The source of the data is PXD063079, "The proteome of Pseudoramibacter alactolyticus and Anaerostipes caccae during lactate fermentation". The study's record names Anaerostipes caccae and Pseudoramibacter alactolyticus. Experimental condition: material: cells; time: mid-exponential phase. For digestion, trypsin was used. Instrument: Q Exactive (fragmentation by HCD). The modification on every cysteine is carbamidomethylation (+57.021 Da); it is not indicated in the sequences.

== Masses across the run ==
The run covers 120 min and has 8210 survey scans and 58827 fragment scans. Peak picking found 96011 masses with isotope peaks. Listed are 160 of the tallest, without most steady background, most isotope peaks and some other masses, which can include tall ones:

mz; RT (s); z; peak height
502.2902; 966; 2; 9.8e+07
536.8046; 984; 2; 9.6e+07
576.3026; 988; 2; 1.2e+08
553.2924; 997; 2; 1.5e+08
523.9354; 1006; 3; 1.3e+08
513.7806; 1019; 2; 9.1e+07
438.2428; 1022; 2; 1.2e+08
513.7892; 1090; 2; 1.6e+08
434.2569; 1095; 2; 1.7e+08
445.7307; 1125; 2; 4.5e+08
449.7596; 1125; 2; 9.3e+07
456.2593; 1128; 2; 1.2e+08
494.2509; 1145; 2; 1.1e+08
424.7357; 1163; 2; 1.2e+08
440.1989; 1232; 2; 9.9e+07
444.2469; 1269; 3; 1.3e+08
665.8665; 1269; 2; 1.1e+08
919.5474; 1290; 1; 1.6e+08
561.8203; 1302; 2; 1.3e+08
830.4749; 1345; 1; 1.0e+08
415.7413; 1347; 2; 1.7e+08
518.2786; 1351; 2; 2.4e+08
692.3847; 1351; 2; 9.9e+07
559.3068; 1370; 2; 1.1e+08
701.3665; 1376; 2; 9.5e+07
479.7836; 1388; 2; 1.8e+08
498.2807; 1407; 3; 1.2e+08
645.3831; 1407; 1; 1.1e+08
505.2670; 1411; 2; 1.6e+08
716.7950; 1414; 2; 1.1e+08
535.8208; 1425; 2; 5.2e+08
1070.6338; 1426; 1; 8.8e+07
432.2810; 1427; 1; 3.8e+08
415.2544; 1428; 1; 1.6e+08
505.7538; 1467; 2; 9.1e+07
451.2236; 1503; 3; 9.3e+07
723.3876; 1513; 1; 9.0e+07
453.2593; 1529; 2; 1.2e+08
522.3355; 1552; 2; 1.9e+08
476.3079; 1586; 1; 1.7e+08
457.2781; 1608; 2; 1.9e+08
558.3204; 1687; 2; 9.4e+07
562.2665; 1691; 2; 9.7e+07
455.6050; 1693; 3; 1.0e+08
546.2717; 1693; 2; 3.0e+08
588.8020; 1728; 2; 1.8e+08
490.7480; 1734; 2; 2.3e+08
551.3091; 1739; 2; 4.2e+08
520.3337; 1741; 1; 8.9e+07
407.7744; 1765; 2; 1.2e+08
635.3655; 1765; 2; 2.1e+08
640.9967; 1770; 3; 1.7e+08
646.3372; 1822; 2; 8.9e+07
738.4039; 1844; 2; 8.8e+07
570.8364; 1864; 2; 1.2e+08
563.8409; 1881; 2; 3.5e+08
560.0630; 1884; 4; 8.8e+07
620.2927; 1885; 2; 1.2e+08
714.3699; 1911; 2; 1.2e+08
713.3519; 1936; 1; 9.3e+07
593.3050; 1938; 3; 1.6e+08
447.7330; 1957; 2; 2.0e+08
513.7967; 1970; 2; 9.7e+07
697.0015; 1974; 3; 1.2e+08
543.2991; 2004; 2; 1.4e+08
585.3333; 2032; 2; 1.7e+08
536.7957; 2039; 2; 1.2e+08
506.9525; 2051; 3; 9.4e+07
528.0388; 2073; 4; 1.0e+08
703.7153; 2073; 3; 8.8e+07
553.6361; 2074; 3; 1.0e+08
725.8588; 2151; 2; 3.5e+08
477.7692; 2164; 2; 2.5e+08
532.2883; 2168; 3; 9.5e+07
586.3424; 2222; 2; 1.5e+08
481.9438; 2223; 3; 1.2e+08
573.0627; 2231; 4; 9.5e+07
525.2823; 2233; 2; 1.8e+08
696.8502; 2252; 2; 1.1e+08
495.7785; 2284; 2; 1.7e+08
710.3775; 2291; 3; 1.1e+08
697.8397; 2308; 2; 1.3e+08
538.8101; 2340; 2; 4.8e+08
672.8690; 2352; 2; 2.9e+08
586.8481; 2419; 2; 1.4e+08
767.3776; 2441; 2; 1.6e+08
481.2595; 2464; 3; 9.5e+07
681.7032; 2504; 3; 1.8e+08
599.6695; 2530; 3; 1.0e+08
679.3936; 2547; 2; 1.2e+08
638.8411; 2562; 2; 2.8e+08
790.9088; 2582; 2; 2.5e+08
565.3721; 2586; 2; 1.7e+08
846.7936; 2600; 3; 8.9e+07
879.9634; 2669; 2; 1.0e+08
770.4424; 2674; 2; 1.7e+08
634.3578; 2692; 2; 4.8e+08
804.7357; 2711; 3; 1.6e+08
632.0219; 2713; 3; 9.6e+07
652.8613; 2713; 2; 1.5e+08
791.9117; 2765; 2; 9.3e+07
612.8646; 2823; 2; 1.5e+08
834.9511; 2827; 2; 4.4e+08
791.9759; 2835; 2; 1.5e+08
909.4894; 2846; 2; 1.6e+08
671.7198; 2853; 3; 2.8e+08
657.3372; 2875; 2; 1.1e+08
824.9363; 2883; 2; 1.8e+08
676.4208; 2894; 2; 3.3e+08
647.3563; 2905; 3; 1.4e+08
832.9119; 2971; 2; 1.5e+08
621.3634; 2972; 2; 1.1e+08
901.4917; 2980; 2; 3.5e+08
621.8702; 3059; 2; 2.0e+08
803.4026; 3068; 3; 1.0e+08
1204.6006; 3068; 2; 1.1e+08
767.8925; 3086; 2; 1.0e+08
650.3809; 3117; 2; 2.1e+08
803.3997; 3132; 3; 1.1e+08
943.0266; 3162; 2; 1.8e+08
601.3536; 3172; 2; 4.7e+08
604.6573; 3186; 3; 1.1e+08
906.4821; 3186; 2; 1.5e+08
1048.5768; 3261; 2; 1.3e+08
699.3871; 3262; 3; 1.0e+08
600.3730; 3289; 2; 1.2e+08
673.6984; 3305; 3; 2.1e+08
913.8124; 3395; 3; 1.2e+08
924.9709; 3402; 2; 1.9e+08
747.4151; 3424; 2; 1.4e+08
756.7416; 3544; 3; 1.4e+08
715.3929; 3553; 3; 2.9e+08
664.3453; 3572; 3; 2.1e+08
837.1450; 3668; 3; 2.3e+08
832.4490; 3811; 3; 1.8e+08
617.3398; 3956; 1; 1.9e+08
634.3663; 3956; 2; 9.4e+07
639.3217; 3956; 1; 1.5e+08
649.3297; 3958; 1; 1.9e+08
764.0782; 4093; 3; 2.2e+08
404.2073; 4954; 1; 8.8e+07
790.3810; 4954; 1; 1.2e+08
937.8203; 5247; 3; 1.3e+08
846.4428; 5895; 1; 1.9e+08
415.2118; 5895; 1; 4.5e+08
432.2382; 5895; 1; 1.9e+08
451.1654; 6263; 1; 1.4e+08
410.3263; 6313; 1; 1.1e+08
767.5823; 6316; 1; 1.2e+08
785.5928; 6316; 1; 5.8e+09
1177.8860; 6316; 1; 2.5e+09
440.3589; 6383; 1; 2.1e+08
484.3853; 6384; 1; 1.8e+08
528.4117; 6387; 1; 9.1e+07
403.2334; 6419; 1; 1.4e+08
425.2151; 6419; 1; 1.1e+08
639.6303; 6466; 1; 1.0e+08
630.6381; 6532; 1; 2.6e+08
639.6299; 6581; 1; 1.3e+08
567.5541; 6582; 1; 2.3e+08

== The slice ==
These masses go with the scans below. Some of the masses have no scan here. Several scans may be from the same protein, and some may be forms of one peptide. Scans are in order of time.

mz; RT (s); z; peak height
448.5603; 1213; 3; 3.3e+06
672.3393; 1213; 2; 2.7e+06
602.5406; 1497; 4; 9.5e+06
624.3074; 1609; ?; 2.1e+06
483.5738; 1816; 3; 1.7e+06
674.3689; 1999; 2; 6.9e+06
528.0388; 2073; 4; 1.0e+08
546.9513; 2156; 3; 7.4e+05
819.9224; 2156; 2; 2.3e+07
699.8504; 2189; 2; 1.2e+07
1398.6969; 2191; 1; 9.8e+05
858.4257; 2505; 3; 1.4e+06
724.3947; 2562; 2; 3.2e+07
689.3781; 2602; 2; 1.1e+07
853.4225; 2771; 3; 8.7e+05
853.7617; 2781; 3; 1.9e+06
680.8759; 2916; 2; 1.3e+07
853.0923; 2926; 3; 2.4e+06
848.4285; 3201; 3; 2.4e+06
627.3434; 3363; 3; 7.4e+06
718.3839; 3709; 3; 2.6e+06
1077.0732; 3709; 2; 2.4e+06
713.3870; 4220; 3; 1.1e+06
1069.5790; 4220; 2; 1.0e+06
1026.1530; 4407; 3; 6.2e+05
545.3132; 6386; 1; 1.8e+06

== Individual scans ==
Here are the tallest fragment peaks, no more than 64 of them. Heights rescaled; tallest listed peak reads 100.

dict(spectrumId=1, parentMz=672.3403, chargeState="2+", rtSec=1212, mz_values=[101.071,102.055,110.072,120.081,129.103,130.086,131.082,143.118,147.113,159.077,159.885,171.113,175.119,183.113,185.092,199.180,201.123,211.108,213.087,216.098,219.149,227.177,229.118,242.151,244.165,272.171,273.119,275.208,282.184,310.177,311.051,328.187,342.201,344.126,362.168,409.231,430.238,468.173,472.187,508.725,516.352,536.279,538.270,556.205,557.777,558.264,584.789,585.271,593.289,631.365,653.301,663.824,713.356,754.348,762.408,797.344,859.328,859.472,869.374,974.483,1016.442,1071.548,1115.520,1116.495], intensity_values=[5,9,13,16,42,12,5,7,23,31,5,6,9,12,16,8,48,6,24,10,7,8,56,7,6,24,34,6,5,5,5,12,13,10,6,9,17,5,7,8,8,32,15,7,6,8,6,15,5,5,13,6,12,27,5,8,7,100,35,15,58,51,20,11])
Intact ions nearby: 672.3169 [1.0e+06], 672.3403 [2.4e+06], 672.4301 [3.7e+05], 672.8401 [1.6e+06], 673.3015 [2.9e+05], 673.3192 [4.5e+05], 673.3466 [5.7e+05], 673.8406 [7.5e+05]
Likeliest peptide: TGNPDPMDQLKK, probability 90%
Interpreted peaks: 101.071 (imm. Q), 129.103 (y1-18), 130.086 (y1-17), 131.082 (a2), 147.113 (y1), 159.077 (b2), 273.119 (b3), 275.208 (y2), 344.126 (int. DPM), 430.238 (y7^2), 468.173 (b5-17), 472.187 (int. PMDQ), 516.352 (y4), 536.279 (y9^2), 556.205 (int. PDPMD), 584.789 (y10-17^2), 585.271 (int. PMDQL), 663.824 (precursor-17^2), 762.408 (y6), 859.472 (y7), 974.483 (y8), 1071.548 (y9)
Looks chimeric with: EVVFDTDEHPR, charge 2, m/z 672.31; its peaks: 175.119 (y1), 229.118 (b2), 272.171 (y2), 328.187 (b3), 409.231 (y3), 538.270 (y4), 653.301 (y5), 754.348 (y6), 869.374 (y7), 1016.442 (y8)

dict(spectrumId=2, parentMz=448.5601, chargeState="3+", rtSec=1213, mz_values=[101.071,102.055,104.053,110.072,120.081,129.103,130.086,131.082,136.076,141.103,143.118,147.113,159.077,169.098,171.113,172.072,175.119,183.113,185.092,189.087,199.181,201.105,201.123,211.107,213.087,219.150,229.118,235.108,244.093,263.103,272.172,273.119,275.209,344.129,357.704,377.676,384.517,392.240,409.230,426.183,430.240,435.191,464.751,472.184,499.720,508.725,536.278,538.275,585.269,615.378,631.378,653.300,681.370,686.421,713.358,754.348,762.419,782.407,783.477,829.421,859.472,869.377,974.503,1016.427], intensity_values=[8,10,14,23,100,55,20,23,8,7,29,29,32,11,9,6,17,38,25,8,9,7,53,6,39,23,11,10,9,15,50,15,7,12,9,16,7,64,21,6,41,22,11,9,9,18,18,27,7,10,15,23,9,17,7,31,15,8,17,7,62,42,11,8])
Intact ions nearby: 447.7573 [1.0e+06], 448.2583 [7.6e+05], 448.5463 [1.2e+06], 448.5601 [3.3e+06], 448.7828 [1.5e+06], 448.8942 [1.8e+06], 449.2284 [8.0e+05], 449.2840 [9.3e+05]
The same neutral mass as scan 1, at another charge and at about the same time. Shared peaks include that scan's b3, y1, y2, y6, y7, y7^2, y8 and y9^2.
Likeliest peptide: TGNPDPMDQLKK, probability 99%
Interpreted peaks: 101.071 (imm. Q), 104.053 (imm. M), 129.103 (y1-18), 130.086 (y1-17), 131.082 (a2), 147.113 (y1), 159.077 (b2), 273.119 (b3), 275.209 (y2), 344.129 (int. DPM), 430.240 (y7^2), 472.184 (int. PMDQ), 536.278 (y9^2), 585.269 (int. PMDQL), 631.378 (y5), 762.419 (y6), 859.472 (y7), 974.503 (y8)
Looks chimeric with: EVVFDTDEHPR, charge 3, m/z 448.55; its peaks: 175.119 (y1), 229.118 (b2), 272.172 (y2), 409.230 (y3), 538.275 (y4), 653.300 (y5), 754.348 (y6), 869.377 (y7)

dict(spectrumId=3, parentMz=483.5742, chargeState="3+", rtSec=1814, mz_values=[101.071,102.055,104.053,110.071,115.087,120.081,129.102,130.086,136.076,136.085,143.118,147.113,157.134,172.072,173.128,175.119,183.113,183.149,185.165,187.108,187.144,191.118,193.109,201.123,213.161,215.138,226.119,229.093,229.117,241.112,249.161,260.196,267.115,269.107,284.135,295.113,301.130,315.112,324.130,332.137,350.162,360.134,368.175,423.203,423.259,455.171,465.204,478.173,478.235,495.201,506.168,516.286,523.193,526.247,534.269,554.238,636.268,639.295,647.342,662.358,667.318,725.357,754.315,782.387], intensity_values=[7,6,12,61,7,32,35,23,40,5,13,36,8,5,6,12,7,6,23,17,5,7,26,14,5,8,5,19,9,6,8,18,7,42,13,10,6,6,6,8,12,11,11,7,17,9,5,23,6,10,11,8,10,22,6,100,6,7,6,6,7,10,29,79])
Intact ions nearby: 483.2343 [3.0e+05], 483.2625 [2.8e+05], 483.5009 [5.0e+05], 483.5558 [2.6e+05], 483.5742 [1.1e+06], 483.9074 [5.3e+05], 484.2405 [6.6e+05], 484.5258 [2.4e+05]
Likeliest peptide: HMVDAIGGNMYIK, probability 99%
Interpreted peaks: 104.053 (imm. M), 110.071 (imm. H), 129.102 (y1-18), 130.086 (y1-17), 136.076 (imm. Y), 147.113 (y1), 172.072 (int. GN), 229.093 (int. GGN), 241.112 (a2), 260.196 (y2), 267.115 (int. MY-28), 269.107 (b2), 295.113 (int. MY), 350.162 (b3-18), 360.134 (int. GGNM), 368.175 (b3), 423.259 (y3), 526.247 (a5), 554.238 (b5), 667.318 (b6), 725.357 (y6), 782.387 (y7)

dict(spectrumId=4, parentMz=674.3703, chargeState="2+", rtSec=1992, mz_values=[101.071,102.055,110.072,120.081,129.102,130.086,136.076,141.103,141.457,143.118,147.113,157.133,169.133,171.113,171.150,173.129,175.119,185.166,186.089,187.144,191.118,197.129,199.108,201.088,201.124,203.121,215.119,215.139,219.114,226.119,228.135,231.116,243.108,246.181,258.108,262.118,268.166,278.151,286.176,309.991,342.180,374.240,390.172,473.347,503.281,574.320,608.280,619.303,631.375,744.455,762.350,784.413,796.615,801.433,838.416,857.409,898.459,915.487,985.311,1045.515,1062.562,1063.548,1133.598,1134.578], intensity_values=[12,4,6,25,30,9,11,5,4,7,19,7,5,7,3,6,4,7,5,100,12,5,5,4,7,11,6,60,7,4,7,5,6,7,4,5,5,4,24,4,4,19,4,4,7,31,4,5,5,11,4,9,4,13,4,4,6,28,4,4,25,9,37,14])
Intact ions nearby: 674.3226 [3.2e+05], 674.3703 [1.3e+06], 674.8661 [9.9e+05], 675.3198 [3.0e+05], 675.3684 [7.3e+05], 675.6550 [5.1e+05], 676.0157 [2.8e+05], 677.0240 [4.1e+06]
Likeliest peptide: TLAFNQVAEGAVK, probability 99%
Interpreted peaks: 101.071 (imm. Q), 102.055 (imm. E), 120.081 (imm. F), 129.102 (y1-18), 130.086 (y1-17), 143.118 (int. VA-28), 147.113 (y1), 171.113 (int. VA), 187.144 (a2), 191.118 (int. AF-28), 197.129 (b2-18), 201.088 (int. AE), 215.139 (b2), 219.114 (int. AF), 228.135 (int. QV), 243.108 (int. NQ), 246.181 (y2), 258.108 (int. AEG), 262.118 (int. FN), 268.166 (b3-18), 286.176 (b3), 342.180 (int. NQV), 374.240 (y4), 503.281 (y5), 574.320 (y6), 784.413 (y8-17), 898.459 (y9-17), 915.487 (y9), 1062.562 (y10), 1133.598 (y11)

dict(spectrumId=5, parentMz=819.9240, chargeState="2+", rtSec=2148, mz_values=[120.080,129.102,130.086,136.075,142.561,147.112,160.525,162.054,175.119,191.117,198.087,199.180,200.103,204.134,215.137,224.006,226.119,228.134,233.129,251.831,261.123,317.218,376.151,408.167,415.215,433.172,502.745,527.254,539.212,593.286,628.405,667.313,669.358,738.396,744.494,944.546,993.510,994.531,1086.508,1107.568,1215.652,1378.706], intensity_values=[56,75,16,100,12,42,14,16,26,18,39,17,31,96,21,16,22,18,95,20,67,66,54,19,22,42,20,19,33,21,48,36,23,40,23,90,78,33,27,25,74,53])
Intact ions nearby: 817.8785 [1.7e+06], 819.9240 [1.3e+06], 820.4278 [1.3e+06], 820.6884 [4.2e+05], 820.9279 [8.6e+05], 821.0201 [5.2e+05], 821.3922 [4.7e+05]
Likeliest peptide: YPYDGVTTNPTILGK, probability 99%
Interpreted peaks: 129.102 (y1-18), 130.086 (y1-17), 136.075 (imm. Y), 147.112 (y1), 204.134 (y2), 215.137 (int. TI), 233.129 (a2), 261.123 (b2), 317.218 (y3), 376.151 (int. PYD), 433.172 (int. PYDG), 539.212 (b4), 628.405 (y6), 738.396 (y14^2), 944.546 (y9), 1215.652 (y12), 1378.706 (y13)

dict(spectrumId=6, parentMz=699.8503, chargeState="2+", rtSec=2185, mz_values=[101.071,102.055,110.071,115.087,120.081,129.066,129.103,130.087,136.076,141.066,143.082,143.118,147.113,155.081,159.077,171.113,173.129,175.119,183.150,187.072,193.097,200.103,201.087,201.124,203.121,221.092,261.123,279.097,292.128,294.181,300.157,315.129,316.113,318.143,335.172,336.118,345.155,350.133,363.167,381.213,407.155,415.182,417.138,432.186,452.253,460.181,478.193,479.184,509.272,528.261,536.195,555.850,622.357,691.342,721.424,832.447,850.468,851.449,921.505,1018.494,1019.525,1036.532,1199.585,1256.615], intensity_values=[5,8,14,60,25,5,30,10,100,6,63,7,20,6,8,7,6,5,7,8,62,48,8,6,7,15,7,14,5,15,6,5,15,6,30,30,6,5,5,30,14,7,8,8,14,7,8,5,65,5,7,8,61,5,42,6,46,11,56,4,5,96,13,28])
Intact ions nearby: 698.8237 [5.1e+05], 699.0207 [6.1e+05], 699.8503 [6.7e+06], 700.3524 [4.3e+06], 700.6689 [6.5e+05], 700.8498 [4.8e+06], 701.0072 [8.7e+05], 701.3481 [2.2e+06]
Likeliest peptide: AAGYDAEVLGASFK, probability 99%
Interpreted peaks: 101.071 (int. AG-28), 102.055 (imm. E), 115.087 (a2), 120.081 (imm. F), 129.066 (int. AG), 129.103 (y1-18), 130.087 (y1-17), 136.076 (imm. Y), 141.066 (int. AS-18), 143.082 (b2), 143.118 (int. LG-28), 147.113 (y1), 159.077 (int. AS), 171.113 (int. LG), 187.072 (int. DA), 193.097 (int. GY-28), 200.103 (b3), 201.087 (int. AE), 221.092 (int. GY), 279.097 (int. YD), 292.128 (int. AGY), 294.181 (y2), 300.157 (int. AEV), 316.113 (int. DAE), 335.172 (a4), 336.118 (int. GYD), 345.155 (b4-18), 350.133 (int. YDA), 363.167 (b4), 381.213 (y3), 407.155 (int. AGYD), 415.182 (int. DAEV), 452.253 (y4), 460.181 (b5-18), 478.193 (b5), 509.272 (y5), 622.357 (y6), 691.342 (precursor-17^2), 721.424 (y7), 850.468 (y8), 921.505 (y9), 1018.494 (b11), 1036.532 (y10), 1199.585 (y11), 1256.615 (y12)

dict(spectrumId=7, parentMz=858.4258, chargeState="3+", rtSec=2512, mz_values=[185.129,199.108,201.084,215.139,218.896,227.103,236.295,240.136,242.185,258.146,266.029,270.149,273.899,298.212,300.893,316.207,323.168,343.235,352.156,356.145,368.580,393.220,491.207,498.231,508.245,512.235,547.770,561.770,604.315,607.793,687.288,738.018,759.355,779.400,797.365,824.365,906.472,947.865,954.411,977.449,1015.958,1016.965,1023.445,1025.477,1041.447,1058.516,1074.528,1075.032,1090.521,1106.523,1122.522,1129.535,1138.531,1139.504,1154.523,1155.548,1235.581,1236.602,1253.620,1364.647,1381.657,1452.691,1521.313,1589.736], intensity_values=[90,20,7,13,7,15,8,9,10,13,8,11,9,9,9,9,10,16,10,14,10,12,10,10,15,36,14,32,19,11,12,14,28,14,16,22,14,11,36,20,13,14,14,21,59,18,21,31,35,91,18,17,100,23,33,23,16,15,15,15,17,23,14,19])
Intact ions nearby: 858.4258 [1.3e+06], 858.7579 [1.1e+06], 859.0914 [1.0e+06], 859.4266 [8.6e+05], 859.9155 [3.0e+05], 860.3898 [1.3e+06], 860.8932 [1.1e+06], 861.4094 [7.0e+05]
Likeliest peptide: ALIPEEAM[Oxidation]LHAQVLSTETDDM[Oxidation]VK, probability 99%
Interpreted peaks: 185.129 (b2), 199.108 (int. PE-28), 227.103 (int. PE), 298.212 (b3), 356.145 (int. PEE), 393.220 (y3), 508.245 (y4), 759.355 (y20^3), 954.411 (y8), 977.449 (y9-64), 1016.965 (y18-17^2), 1023.445 (y9-18), 1025.477 (y18^2), 1041.447 (y9), 1106.523 (y20-64^2), 1129.535 (y20-18^2), 1138.531 (y20^2), 1154.523 (y10), 1155.548 (b21-18^2), 1235.581 (y11-18), 1364.647 (y12-17), 1381.657 (y12), 1452.691 (y13), 1589.736 (y14)

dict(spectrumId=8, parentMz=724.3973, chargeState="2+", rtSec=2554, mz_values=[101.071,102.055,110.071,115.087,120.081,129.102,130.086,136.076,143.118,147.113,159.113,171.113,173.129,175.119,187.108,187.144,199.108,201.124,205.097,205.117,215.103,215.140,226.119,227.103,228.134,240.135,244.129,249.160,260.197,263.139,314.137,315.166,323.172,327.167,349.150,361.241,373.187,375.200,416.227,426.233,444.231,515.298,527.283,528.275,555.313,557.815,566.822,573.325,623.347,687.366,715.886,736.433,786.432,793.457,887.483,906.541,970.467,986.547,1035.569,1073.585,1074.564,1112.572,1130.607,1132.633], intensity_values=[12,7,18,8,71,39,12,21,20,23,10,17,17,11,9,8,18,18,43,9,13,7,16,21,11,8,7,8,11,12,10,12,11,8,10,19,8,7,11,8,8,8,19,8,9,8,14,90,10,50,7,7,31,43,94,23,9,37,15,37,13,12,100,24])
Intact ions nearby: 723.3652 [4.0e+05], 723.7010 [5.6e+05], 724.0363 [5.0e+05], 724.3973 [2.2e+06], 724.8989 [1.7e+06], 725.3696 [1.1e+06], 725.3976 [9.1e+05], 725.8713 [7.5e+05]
Likeliest peptide: FGIGSVTVNPDTLK, probability 99%
Interpreted peaks: 120.081 (imm. F), 129.102 (y1-18), 130.086 (y1-17), 143.118 (int. GI-28), 147.113 (y1), 159.113 (int. SV-28), 171.113 (int. GI), 173.129 (int. VT-28), 187.108 (int. SV), 187.144 (int. TL-28), 201.124 (int. VT), 205.097 (b2), 215.140 (int. TL), 226.119 (int. GSV-18), 228.134 (int. GIG), 244.129 (int. GSV), 260.197 (y2), 314.137 (int. PDT), 315.166 (int. TVN), 361.241 (y3), 375.200 (b4), 555.313 (y5-18), 573.325 (y5), 687.366 (y6), 715.886 (precursor-17^2), 786.432 (y7), 887.483 (y8), 986.547 (y9), 1073.585 (y10), 1130.607 (y11)

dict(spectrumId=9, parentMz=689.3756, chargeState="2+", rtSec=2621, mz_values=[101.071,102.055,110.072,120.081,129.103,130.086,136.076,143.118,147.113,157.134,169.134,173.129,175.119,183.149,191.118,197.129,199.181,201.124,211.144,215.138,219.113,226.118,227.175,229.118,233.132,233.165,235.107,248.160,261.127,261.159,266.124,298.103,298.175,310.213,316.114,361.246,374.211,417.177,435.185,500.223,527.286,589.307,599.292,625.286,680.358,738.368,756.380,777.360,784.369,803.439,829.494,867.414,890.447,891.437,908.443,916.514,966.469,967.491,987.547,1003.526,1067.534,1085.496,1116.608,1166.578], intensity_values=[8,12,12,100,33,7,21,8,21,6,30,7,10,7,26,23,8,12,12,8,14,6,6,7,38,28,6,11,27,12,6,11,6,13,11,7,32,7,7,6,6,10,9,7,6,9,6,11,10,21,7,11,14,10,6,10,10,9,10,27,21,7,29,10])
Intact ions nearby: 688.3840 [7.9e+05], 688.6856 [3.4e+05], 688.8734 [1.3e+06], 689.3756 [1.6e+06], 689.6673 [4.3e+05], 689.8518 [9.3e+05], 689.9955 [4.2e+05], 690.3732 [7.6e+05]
Likeliest peptide: M[Oxidation]LILIDDADLTK picked at isotope +1, probability 99%
Interpreted peaks: 129.103 (y1-18), 130.086 (y1-17), 147.113 (y1), 197.129 (b2-64), 233.132 (a2), 248.160 (y2), 261.127 (b2), 310.213 (b3-64), 361.246 (y3), 374.211 (b3), 680.358 (precursor-17^2), 777.360 (y7), 890.447 (y8), 1003.526 (y9), 1116.608 (y10)

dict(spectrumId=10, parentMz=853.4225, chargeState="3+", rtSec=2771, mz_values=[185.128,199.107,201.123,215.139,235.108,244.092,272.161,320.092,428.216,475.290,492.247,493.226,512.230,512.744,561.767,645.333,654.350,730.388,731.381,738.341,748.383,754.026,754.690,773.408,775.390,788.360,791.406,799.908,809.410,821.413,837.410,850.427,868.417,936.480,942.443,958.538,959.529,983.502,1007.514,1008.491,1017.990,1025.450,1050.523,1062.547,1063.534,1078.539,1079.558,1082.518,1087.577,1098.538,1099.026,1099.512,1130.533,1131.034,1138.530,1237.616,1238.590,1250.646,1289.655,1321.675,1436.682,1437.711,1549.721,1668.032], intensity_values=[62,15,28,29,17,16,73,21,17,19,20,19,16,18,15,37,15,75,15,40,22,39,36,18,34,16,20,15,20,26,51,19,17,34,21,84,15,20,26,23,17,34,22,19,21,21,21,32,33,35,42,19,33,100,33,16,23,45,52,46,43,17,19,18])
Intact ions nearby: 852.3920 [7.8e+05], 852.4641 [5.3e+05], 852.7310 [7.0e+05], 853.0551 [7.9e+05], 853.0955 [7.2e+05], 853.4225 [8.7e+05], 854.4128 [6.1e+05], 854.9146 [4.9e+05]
Likeliest peptide: ALIPEEAM[Oxidation]LHAQVLSTETDDMVK picked at isotope +1, probability 65%; or ALIPEEAMLH[Oxidation]AQVLSTETDDMVK picked at isotope +1, probability 10%; or ALIP[Oxidation]EEAMLHAQVLSTETDDMVK picked at isotope +1, probability 5%
Interpreted peaks under the best match: 185.128 (b2), 492.247 (y4), 754.026 (y20^3), 1008.491 (y18-18^2), 1025.450 (y9), 1082.518 (b20-17^2), 1130.533 (y20^2), 1131.034 (y20^2+i), 1138.530 (y10), 1237.616 (y11), 1436.682 (y13)

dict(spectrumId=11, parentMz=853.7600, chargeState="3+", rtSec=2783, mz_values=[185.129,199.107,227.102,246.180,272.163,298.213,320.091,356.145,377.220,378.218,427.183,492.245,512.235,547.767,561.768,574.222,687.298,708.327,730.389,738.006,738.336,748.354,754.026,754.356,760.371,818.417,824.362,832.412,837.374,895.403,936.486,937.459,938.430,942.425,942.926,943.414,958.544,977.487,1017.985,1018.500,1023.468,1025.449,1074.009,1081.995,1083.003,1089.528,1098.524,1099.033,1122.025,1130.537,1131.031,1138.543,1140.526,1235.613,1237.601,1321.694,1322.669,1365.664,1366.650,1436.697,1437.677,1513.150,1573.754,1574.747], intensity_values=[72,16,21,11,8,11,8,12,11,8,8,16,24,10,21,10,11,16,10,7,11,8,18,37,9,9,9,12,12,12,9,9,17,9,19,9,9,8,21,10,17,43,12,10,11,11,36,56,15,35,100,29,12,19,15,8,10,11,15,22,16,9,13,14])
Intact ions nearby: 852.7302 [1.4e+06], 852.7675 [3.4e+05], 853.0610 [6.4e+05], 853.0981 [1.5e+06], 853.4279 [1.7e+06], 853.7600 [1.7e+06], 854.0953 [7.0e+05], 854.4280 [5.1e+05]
Likeliest peptide: ALIPEEAM[Oxidation]LHAQVLSTETDDMVK picked at isotope +2, probability 75%; or ALIP[Oxidation]EEAMLHAQVLSTETDDMVK picked at isotope +2, probability 20%
Interpreted peaks under the best match: 185.129 (b2), 246.180 (y2), 298.213 (b3), 356.145 (int. PEE), 377.220 (y3), 427.183 (int. PEEA), 492.245 (y4), 574.222 (int. PEEAM[Oxidation]), 708.327 (y6), 754.026 (y20^3), 754.356 (y20^3+i), 837.374 (y7), 938.430 (y8), 1025.449 (y9), 1081.995 (y19^2), 1098.524 (y20-64^2), 1099.033 (y20-64^2+i), 1122.025 (y20-17^2), 1130.537 (y20^2), 1131.031 (y20^2+i), 1138.543 (y10), 1237.601 (y11), 1365.664 (y12), 1436.697 (y13), 1573.754 (y14), 1574.747 (y14+i)

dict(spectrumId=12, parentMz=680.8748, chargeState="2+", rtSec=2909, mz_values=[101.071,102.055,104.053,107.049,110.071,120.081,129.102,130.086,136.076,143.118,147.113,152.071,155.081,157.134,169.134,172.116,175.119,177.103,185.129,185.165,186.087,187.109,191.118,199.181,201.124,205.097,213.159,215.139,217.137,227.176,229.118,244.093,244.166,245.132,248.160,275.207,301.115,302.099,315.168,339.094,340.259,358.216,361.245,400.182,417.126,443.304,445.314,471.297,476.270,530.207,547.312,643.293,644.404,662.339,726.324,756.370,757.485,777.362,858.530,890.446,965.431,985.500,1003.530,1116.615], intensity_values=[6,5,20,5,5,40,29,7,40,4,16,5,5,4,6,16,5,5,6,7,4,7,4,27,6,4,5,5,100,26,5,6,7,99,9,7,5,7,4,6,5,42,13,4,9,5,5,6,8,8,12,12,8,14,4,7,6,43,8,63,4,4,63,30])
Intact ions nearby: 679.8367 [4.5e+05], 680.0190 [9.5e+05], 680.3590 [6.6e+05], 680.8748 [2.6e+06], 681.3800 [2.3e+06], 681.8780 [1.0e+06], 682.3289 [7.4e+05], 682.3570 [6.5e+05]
Likeliest peptide: MLILIDDADLTK, probability 99%
Interpreted peaks: 104.053 (imm. M), 129.102 (y1-18), 130.086 (y1-17), 147.113 (y1), 199.181 (int. LI-28), 201.124 (int. ID-28), 215.139 (int. LT), 217.137 (a2), 227.176 (int. LI), 229.118 (int. ID), 245.132 (b2), 248.160 (y2), 302.099 (int. DDA), 340.259 (int. LIL), 358.216 (b3), 361.245 (y3), 417.126 (int. DDAD), 443.304 (a4), 471.297 (b4), 476.270 (y4), 547.312 (y5), 662.339 (y6), 777.362 (y7), 890.446 (y8), 1003.530 (y9), 1116.615 (y10)

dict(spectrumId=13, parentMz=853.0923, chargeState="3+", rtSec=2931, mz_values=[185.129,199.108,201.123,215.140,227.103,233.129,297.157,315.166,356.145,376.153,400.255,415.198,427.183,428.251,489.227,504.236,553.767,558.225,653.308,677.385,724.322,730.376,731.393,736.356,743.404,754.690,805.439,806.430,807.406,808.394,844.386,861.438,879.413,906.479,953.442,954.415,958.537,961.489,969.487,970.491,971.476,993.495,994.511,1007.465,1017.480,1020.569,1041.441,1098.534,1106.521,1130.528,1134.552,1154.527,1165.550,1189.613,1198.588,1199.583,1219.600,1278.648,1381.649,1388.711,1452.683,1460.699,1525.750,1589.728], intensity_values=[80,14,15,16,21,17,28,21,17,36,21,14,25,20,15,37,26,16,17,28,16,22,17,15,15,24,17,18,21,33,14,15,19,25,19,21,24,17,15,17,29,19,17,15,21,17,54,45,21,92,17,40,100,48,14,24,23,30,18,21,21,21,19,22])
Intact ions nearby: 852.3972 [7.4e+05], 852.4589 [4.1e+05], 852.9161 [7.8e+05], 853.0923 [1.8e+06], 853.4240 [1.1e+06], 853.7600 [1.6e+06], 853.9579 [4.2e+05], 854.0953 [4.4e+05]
Against scan 7, the neutral mass is about 16.00 Da lighter. Recurring here: that scan's b2, y8, y9, y10, y12, y13 and y14. Shifted by that mass, divided by the ion's charge: scan 7's y18^2 to 1017.480, y20^2 to 1130.528.
Likeliest peptide: ALIPEEAMLHAQVLSTETDDM[Oxidation]VK, probability 99%
Interpreted peaks: 185.129 (b2), 356.145 (int. PEE), 427.183 (y7^2), 428.251 (int. QVLS), 558.225 (int. PEEAM), 724.322 (y6), 954.415 (y8), 1017.480 (y18^2), 1041.441 (y9), 1098.534 (y20-64^2), 1130.528 (y20^2), 1154.527 (y10), 1381.649 (y12), 1452.683 (y13), 1525.750 (y14-64), 1589.728 (y14)

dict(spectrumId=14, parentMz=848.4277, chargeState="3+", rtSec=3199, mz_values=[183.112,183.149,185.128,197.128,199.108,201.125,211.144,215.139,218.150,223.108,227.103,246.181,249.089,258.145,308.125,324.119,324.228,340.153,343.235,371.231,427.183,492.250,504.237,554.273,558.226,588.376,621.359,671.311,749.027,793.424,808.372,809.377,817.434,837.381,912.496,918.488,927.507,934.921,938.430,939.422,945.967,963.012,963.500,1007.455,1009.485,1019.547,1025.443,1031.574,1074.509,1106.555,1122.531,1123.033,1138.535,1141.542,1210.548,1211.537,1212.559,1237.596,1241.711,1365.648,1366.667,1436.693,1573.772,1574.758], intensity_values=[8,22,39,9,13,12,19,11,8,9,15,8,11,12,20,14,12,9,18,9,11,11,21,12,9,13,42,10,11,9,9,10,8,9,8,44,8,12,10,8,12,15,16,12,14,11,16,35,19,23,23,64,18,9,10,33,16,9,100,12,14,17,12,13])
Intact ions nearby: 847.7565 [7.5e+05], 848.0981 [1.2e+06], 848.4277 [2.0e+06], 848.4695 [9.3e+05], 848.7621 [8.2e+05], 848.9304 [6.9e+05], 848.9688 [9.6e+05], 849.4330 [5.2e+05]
Likeliest peptide: ALIPEEAMLHAQVLSTETDDMVK picked at isotope +2, probability 99%
Interpreted peaks: 185.128 (b2), 246.181 (y2), 324.228 (int. LIP), 427.183 (int. PEEA), 492.250 (y4), 558.226 (int. PEEAM), 671.311 (int. PEEAML), 793.424 (b15-18^2), 837.381 (y7), 938.430 (y8), 1007.455 (y9-18), 1009.485 (y18^2), 1025.443 (y9), 1074.509 (b20-17^2), 1122.531 (y20^2), 1123.033 (y20^2+i), 1138.535 (y10), 1237.596 (y11), 1365.648 (y12), 1436.693 (y13), 1573.772 (y14)

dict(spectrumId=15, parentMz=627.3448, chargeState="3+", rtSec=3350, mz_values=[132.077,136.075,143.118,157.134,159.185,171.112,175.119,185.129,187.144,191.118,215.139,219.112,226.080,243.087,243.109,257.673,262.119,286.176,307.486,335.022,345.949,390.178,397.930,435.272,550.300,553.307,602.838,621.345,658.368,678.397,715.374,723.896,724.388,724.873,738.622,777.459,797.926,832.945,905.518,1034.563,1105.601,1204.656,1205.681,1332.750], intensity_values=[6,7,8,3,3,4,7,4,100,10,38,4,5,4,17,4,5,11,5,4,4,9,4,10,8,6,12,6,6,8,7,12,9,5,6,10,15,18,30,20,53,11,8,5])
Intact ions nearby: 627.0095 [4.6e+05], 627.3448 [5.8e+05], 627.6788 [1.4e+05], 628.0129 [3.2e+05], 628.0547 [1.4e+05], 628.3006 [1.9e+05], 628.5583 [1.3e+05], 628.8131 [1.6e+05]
Likeliest peptide: TLAFNQVAEGAVKDFIR picked at isotope +1, probability 99%
Interpreted peaks: 143.118 (int. VA-28), 157.134 (int. LA-28), 171.112 (int. VA), 175.119 (y1), 185.129 (int. LA), 187.144 (a2), 191.118 (int. AF-28), 215.139 (b2), 219.112 (int. AF), 243.109 (int. NQ), 262.119 (int. FN), 286.176 (b3), 390.178 (int. FNQ), 435.272 (y3), 550.300 (y4), 553.307 (y10^2), 602.838 (y11^2), 678.397 (y5), 715.374 (y13-17^2), 723.896 (y13^2), 777.459 (y6), 832.945 (y15^2), 905.518 (y8), 1034.563 (y9), 1105.601 (y10), 1204.656 (y11), 1332.750 (y12)

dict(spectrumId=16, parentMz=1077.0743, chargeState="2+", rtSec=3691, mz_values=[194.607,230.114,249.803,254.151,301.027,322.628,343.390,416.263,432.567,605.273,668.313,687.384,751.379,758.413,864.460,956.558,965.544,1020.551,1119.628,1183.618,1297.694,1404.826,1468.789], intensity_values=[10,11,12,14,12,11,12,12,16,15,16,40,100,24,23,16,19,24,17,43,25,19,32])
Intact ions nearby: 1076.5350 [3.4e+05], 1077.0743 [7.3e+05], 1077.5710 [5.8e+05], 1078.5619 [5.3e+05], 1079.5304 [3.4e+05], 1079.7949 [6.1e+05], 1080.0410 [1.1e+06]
Likeliest peptide: EGINVTATAIYGVIPAFM[Oxidation]AAK, probability 90%
Interpreted peaks: 605.273 (int. PAFM[Oxidation]AA), 687.384 (y7-64), 751.379 (y7), 864.460 (y8), 956.558 (y10-64), 1020.551 (y10), 1183.618 (y11), 1468.789 (y14)

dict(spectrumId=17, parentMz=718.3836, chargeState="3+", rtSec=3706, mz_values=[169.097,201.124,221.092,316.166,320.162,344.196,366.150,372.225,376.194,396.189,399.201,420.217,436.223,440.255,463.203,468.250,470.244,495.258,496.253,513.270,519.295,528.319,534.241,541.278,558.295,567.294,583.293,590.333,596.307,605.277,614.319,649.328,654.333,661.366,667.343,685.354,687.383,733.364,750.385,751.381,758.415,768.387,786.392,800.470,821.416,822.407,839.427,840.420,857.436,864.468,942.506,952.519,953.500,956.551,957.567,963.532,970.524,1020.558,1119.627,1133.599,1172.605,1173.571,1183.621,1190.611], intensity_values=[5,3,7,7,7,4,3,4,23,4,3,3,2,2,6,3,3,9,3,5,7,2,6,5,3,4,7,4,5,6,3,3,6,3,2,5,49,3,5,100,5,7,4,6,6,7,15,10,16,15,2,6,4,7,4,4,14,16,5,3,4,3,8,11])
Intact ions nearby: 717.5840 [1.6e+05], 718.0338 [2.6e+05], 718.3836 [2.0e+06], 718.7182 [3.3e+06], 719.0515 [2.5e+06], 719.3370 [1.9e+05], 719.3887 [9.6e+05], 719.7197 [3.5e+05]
Same neutral mass as scan 16, at another charge and at about the same time. Recurring here: scan 16's y7, y8, y10 and y11.
Likeliest peptide: EGINVTATAIYGVIPAFM[Oxidation]AAK, probability 99%
Interpreted peaks: 169.097 (int. PA), 201.124 (y2-17), 221.092 (int. YG), 316.166 (int. PAF), 320.162 (int. YGV), 344.196 (y7-64^2), 366.150 (int. AFM[Oxidation]), 372.225 (y4-64), 376.194 (y7^2), 396.189 (b4-18), 436.223 (y4), 463.203 (int. PAFM[Oxidation]), 495.258 (b5-18), 513.270 (b5), 519.295 (y5-64), 534.241 (int. PAFM[Oxidation]A), 583.293 (y5), 590.333 (y6-64), 596.307 (b6-18), 605.277 (int. PAFM[Oxidation]AA), 614.319 (b6), 654.333 (y6), 667.343 (b7-18), 685.354 (b7), 687.383 (y7-64), 751.381 (y7), 768.387 (b8-18), 786.392 (b8), 800.470 (y8-64), 839.427 (b9-18), 840.420 (b9-17), 857.436 (b9), 864.468 (y8), 952.519 (b10-18), 953.500 (b10-17), 963.532 (y9), 970.524 (b10), 1020.558 (y10), 1119.627 (y11-64), 1133.599 (b11), 1172.605 (b12-18), 1173.571 (b12-17), 1183.621 (y11), 1190.611 (b12)

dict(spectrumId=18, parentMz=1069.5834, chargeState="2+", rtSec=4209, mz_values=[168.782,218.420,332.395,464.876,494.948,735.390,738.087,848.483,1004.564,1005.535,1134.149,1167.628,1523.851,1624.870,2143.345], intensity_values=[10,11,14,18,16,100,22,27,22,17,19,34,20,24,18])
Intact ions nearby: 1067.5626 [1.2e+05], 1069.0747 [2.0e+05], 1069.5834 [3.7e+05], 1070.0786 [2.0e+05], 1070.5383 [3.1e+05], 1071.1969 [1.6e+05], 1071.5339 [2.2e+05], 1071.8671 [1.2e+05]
Likeliest peptide: EGINVTATAIYGVIPAFMAAK picked at isotope +1, probability 90%
Interpreted peaks: 735.390 (y7), 848.483 (y8), 1004.564 (y10), 1167.628 (y11), 1523.851 (y15), 1624.870 (y16)

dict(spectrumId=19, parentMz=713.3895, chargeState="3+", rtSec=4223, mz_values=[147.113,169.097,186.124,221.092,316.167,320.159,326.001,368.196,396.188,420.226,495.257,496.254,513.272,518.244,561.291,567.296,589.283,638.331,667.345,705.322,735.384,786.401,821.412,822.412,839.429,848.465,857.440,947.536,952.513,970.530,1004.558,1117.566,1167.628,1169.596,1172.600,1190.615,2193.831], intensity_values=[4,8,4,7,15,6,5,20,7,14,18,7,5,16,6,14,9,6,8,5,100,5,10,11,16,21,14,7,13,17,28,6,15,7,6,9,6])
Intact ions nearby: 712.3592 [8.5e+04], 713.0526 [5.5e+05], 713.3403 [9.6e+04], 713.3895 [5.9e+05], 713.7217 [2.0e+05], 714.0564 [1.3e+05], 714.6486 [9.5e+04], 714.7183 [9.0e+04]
Likeliest peptide: EGINVTATAIYGVIPAFMAAK picked at isotope +1, probability 99%
Interpreted peaks: 147.113 (y1), 169.097 (int. PA), 221.092 (int. YG), 316.167 (int. PAF), 320.159 (int. YGV), 368.196 (y7^2), 396.188 (b4-18), 420.226 (y4), 495.257 (b5-18), 513.272 (b5), 518.244 (int. PAFMA), 567.296 (y5), 589.283 (int. PAFMAA), 638.331 (y6), 667.345 (b7-18), 735.384 (y7), 786.401 (b8), 839.429 (b9-18), 848.465 (y8), 857.440 (b9), 947.536 (y9), 952.513 (b10-18), 970.530 (b10), 1004.558 (y10), 1167.628 (y11), 1172.600 (b12-18), 1190.615 (b12)

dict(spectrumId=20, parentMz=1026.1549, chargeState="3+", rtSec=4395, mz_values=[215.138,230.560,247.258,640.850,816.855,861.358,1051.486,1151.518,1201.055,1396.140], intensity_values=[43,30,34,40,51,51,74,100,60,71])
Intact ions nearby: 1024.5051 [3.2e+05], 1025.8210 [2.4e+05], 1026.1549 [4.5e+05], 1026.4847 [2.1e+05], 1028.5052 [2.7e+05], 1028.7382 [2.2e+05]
Likeliest peptide: TLAFNQVAEGAVKDFIRDFENCCGEGK picked at isotope +1, probability 55%
Interpreted peaks: 215.138 (b2), 1051.486 (y18^2), 1151.518 (y20^2), 1201.055 (y21^2)

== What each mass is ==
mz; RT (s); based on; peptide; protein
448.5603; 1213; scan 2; TGNPDPMDQLKK; Fructose-6-phosphate aldolase (B0MGK5)
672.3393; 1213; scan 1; TGNPDPMDQLKK; Fructose-6-phosphate aldolase (B0MGK5)
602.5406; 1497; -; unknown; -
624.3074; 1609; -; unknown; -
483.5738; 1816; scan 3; HMVDAIGGNMYIK; Fructose-6-phosphate aldolase (B0MGK5)
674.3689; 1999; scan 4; TLAFNQVAEGAVK; Fructose-6-phosphate aldolase (B0MGK5)
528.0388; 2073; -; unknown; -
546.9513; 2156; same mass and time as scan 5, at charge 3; YPYDGVTTNPTILGK; Fructose-6-phosphate aldolase (B0MGK5)
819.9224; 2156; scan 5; YPYDGVTTNPTILGK; Fructose-6-phosphate aldolase (B0MGK5)
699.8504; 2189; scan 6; AAGYDAEVLGASFK; Fructose-6-phosphate aldolase (B0MGK5)
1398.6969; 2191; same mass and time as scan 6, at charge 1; AAGYDAEVLGASFK; Fructose-6-phosphate aldolase (B0MGK5)
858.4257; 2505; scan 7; ALIPEEAM[Oxidation]LHAQVLSTETDDM[Oxidation]VK; Fructose-6-phosphate aldolase (B0MGK5)
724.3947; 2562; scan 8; FGIGSVTVNPDTLK; Fructose-6-phosphate aldolase (B0MGK5)
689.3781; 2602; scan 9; M[Oxidation]LILIDDADLTK picked at isotope +1; Fructose-6-phosphate aldolase (B0MGK5)
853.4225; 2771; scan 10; ALIPEEAM[Oxidation]LHAQVLSTETDDMVK picked at isotope +1 (site uncertain); Fructose-6-phosphate aldolase (B0MGK5)
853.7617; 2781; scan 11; ALIPEEAM[Oxidation]LHAQVLSTETDDMVK picked at isotope +2 (site uncertain); Fructose-6-phosphate aldolase (B0MGK5)
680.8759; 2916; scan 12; MLILIDDADLTK; Fructose-6-phosphate aldolase (B0MGK5)
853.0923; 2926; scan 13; ALIPEEAMLHAQVLSTETDDM[Oxidation]VK; Fructose-6-phosphate aldolase (B0MGK5)
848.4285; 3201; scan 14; ALIPEEAMLHAQVLSTETDDMVK picked at isotope +2; Fructose-6-phosphate aldolase (B0MGK5)
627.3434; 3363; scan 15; TLAFNQVAEGAVKDFIR picked at isotope +1; Fructose-6-phosphate aldolase (B0MGK5)
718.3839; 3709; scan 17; EGINVTATAIYGVIPAFM[Oxidation]AAK; Fructose-6-phosphate aldolase (B0MGK5)
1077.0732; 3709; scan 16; EGINVTATAIYGVIPAFM[Oxidation]AAK; Fructose-6-phosphate aldolase (B0MGK5)
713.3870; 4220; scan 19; EGINVTATAIYGVIPAFMAAK picked at isotope +1; Fructose-6-phosphate aldolase (B0MGK5)
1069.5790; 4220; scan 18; EGINVTATAIYGVIPAFMAAK picked at isotope +1; Fructose-6-phosphate aldolase (B0MGK5)
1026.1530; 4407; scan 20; TLAFNQVAEGAVKDFIRDFENCCGEGK picked at isotope +1 (uncertain); Fructose-6-phosphate aldolase (B0MGK5), if the peptide is right
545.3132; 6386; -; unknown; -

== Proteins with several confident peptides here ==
- Scans 1, 2, 3, 4, 5, 6, 7, 8, 9, 10, 11, 12, 13, 14, 15, 16, 17, 18 and 19: 10 peptides of Fructose-6-phosphate aldolase (ANACAC_02723, B0MGK5, Anaerostipes caccae). These scans cover residues 1-12, 20-46, 49-71, 75-87, 104-124, 157-170 and 181-211 of its 226 residues. Scan 20 may belong here too.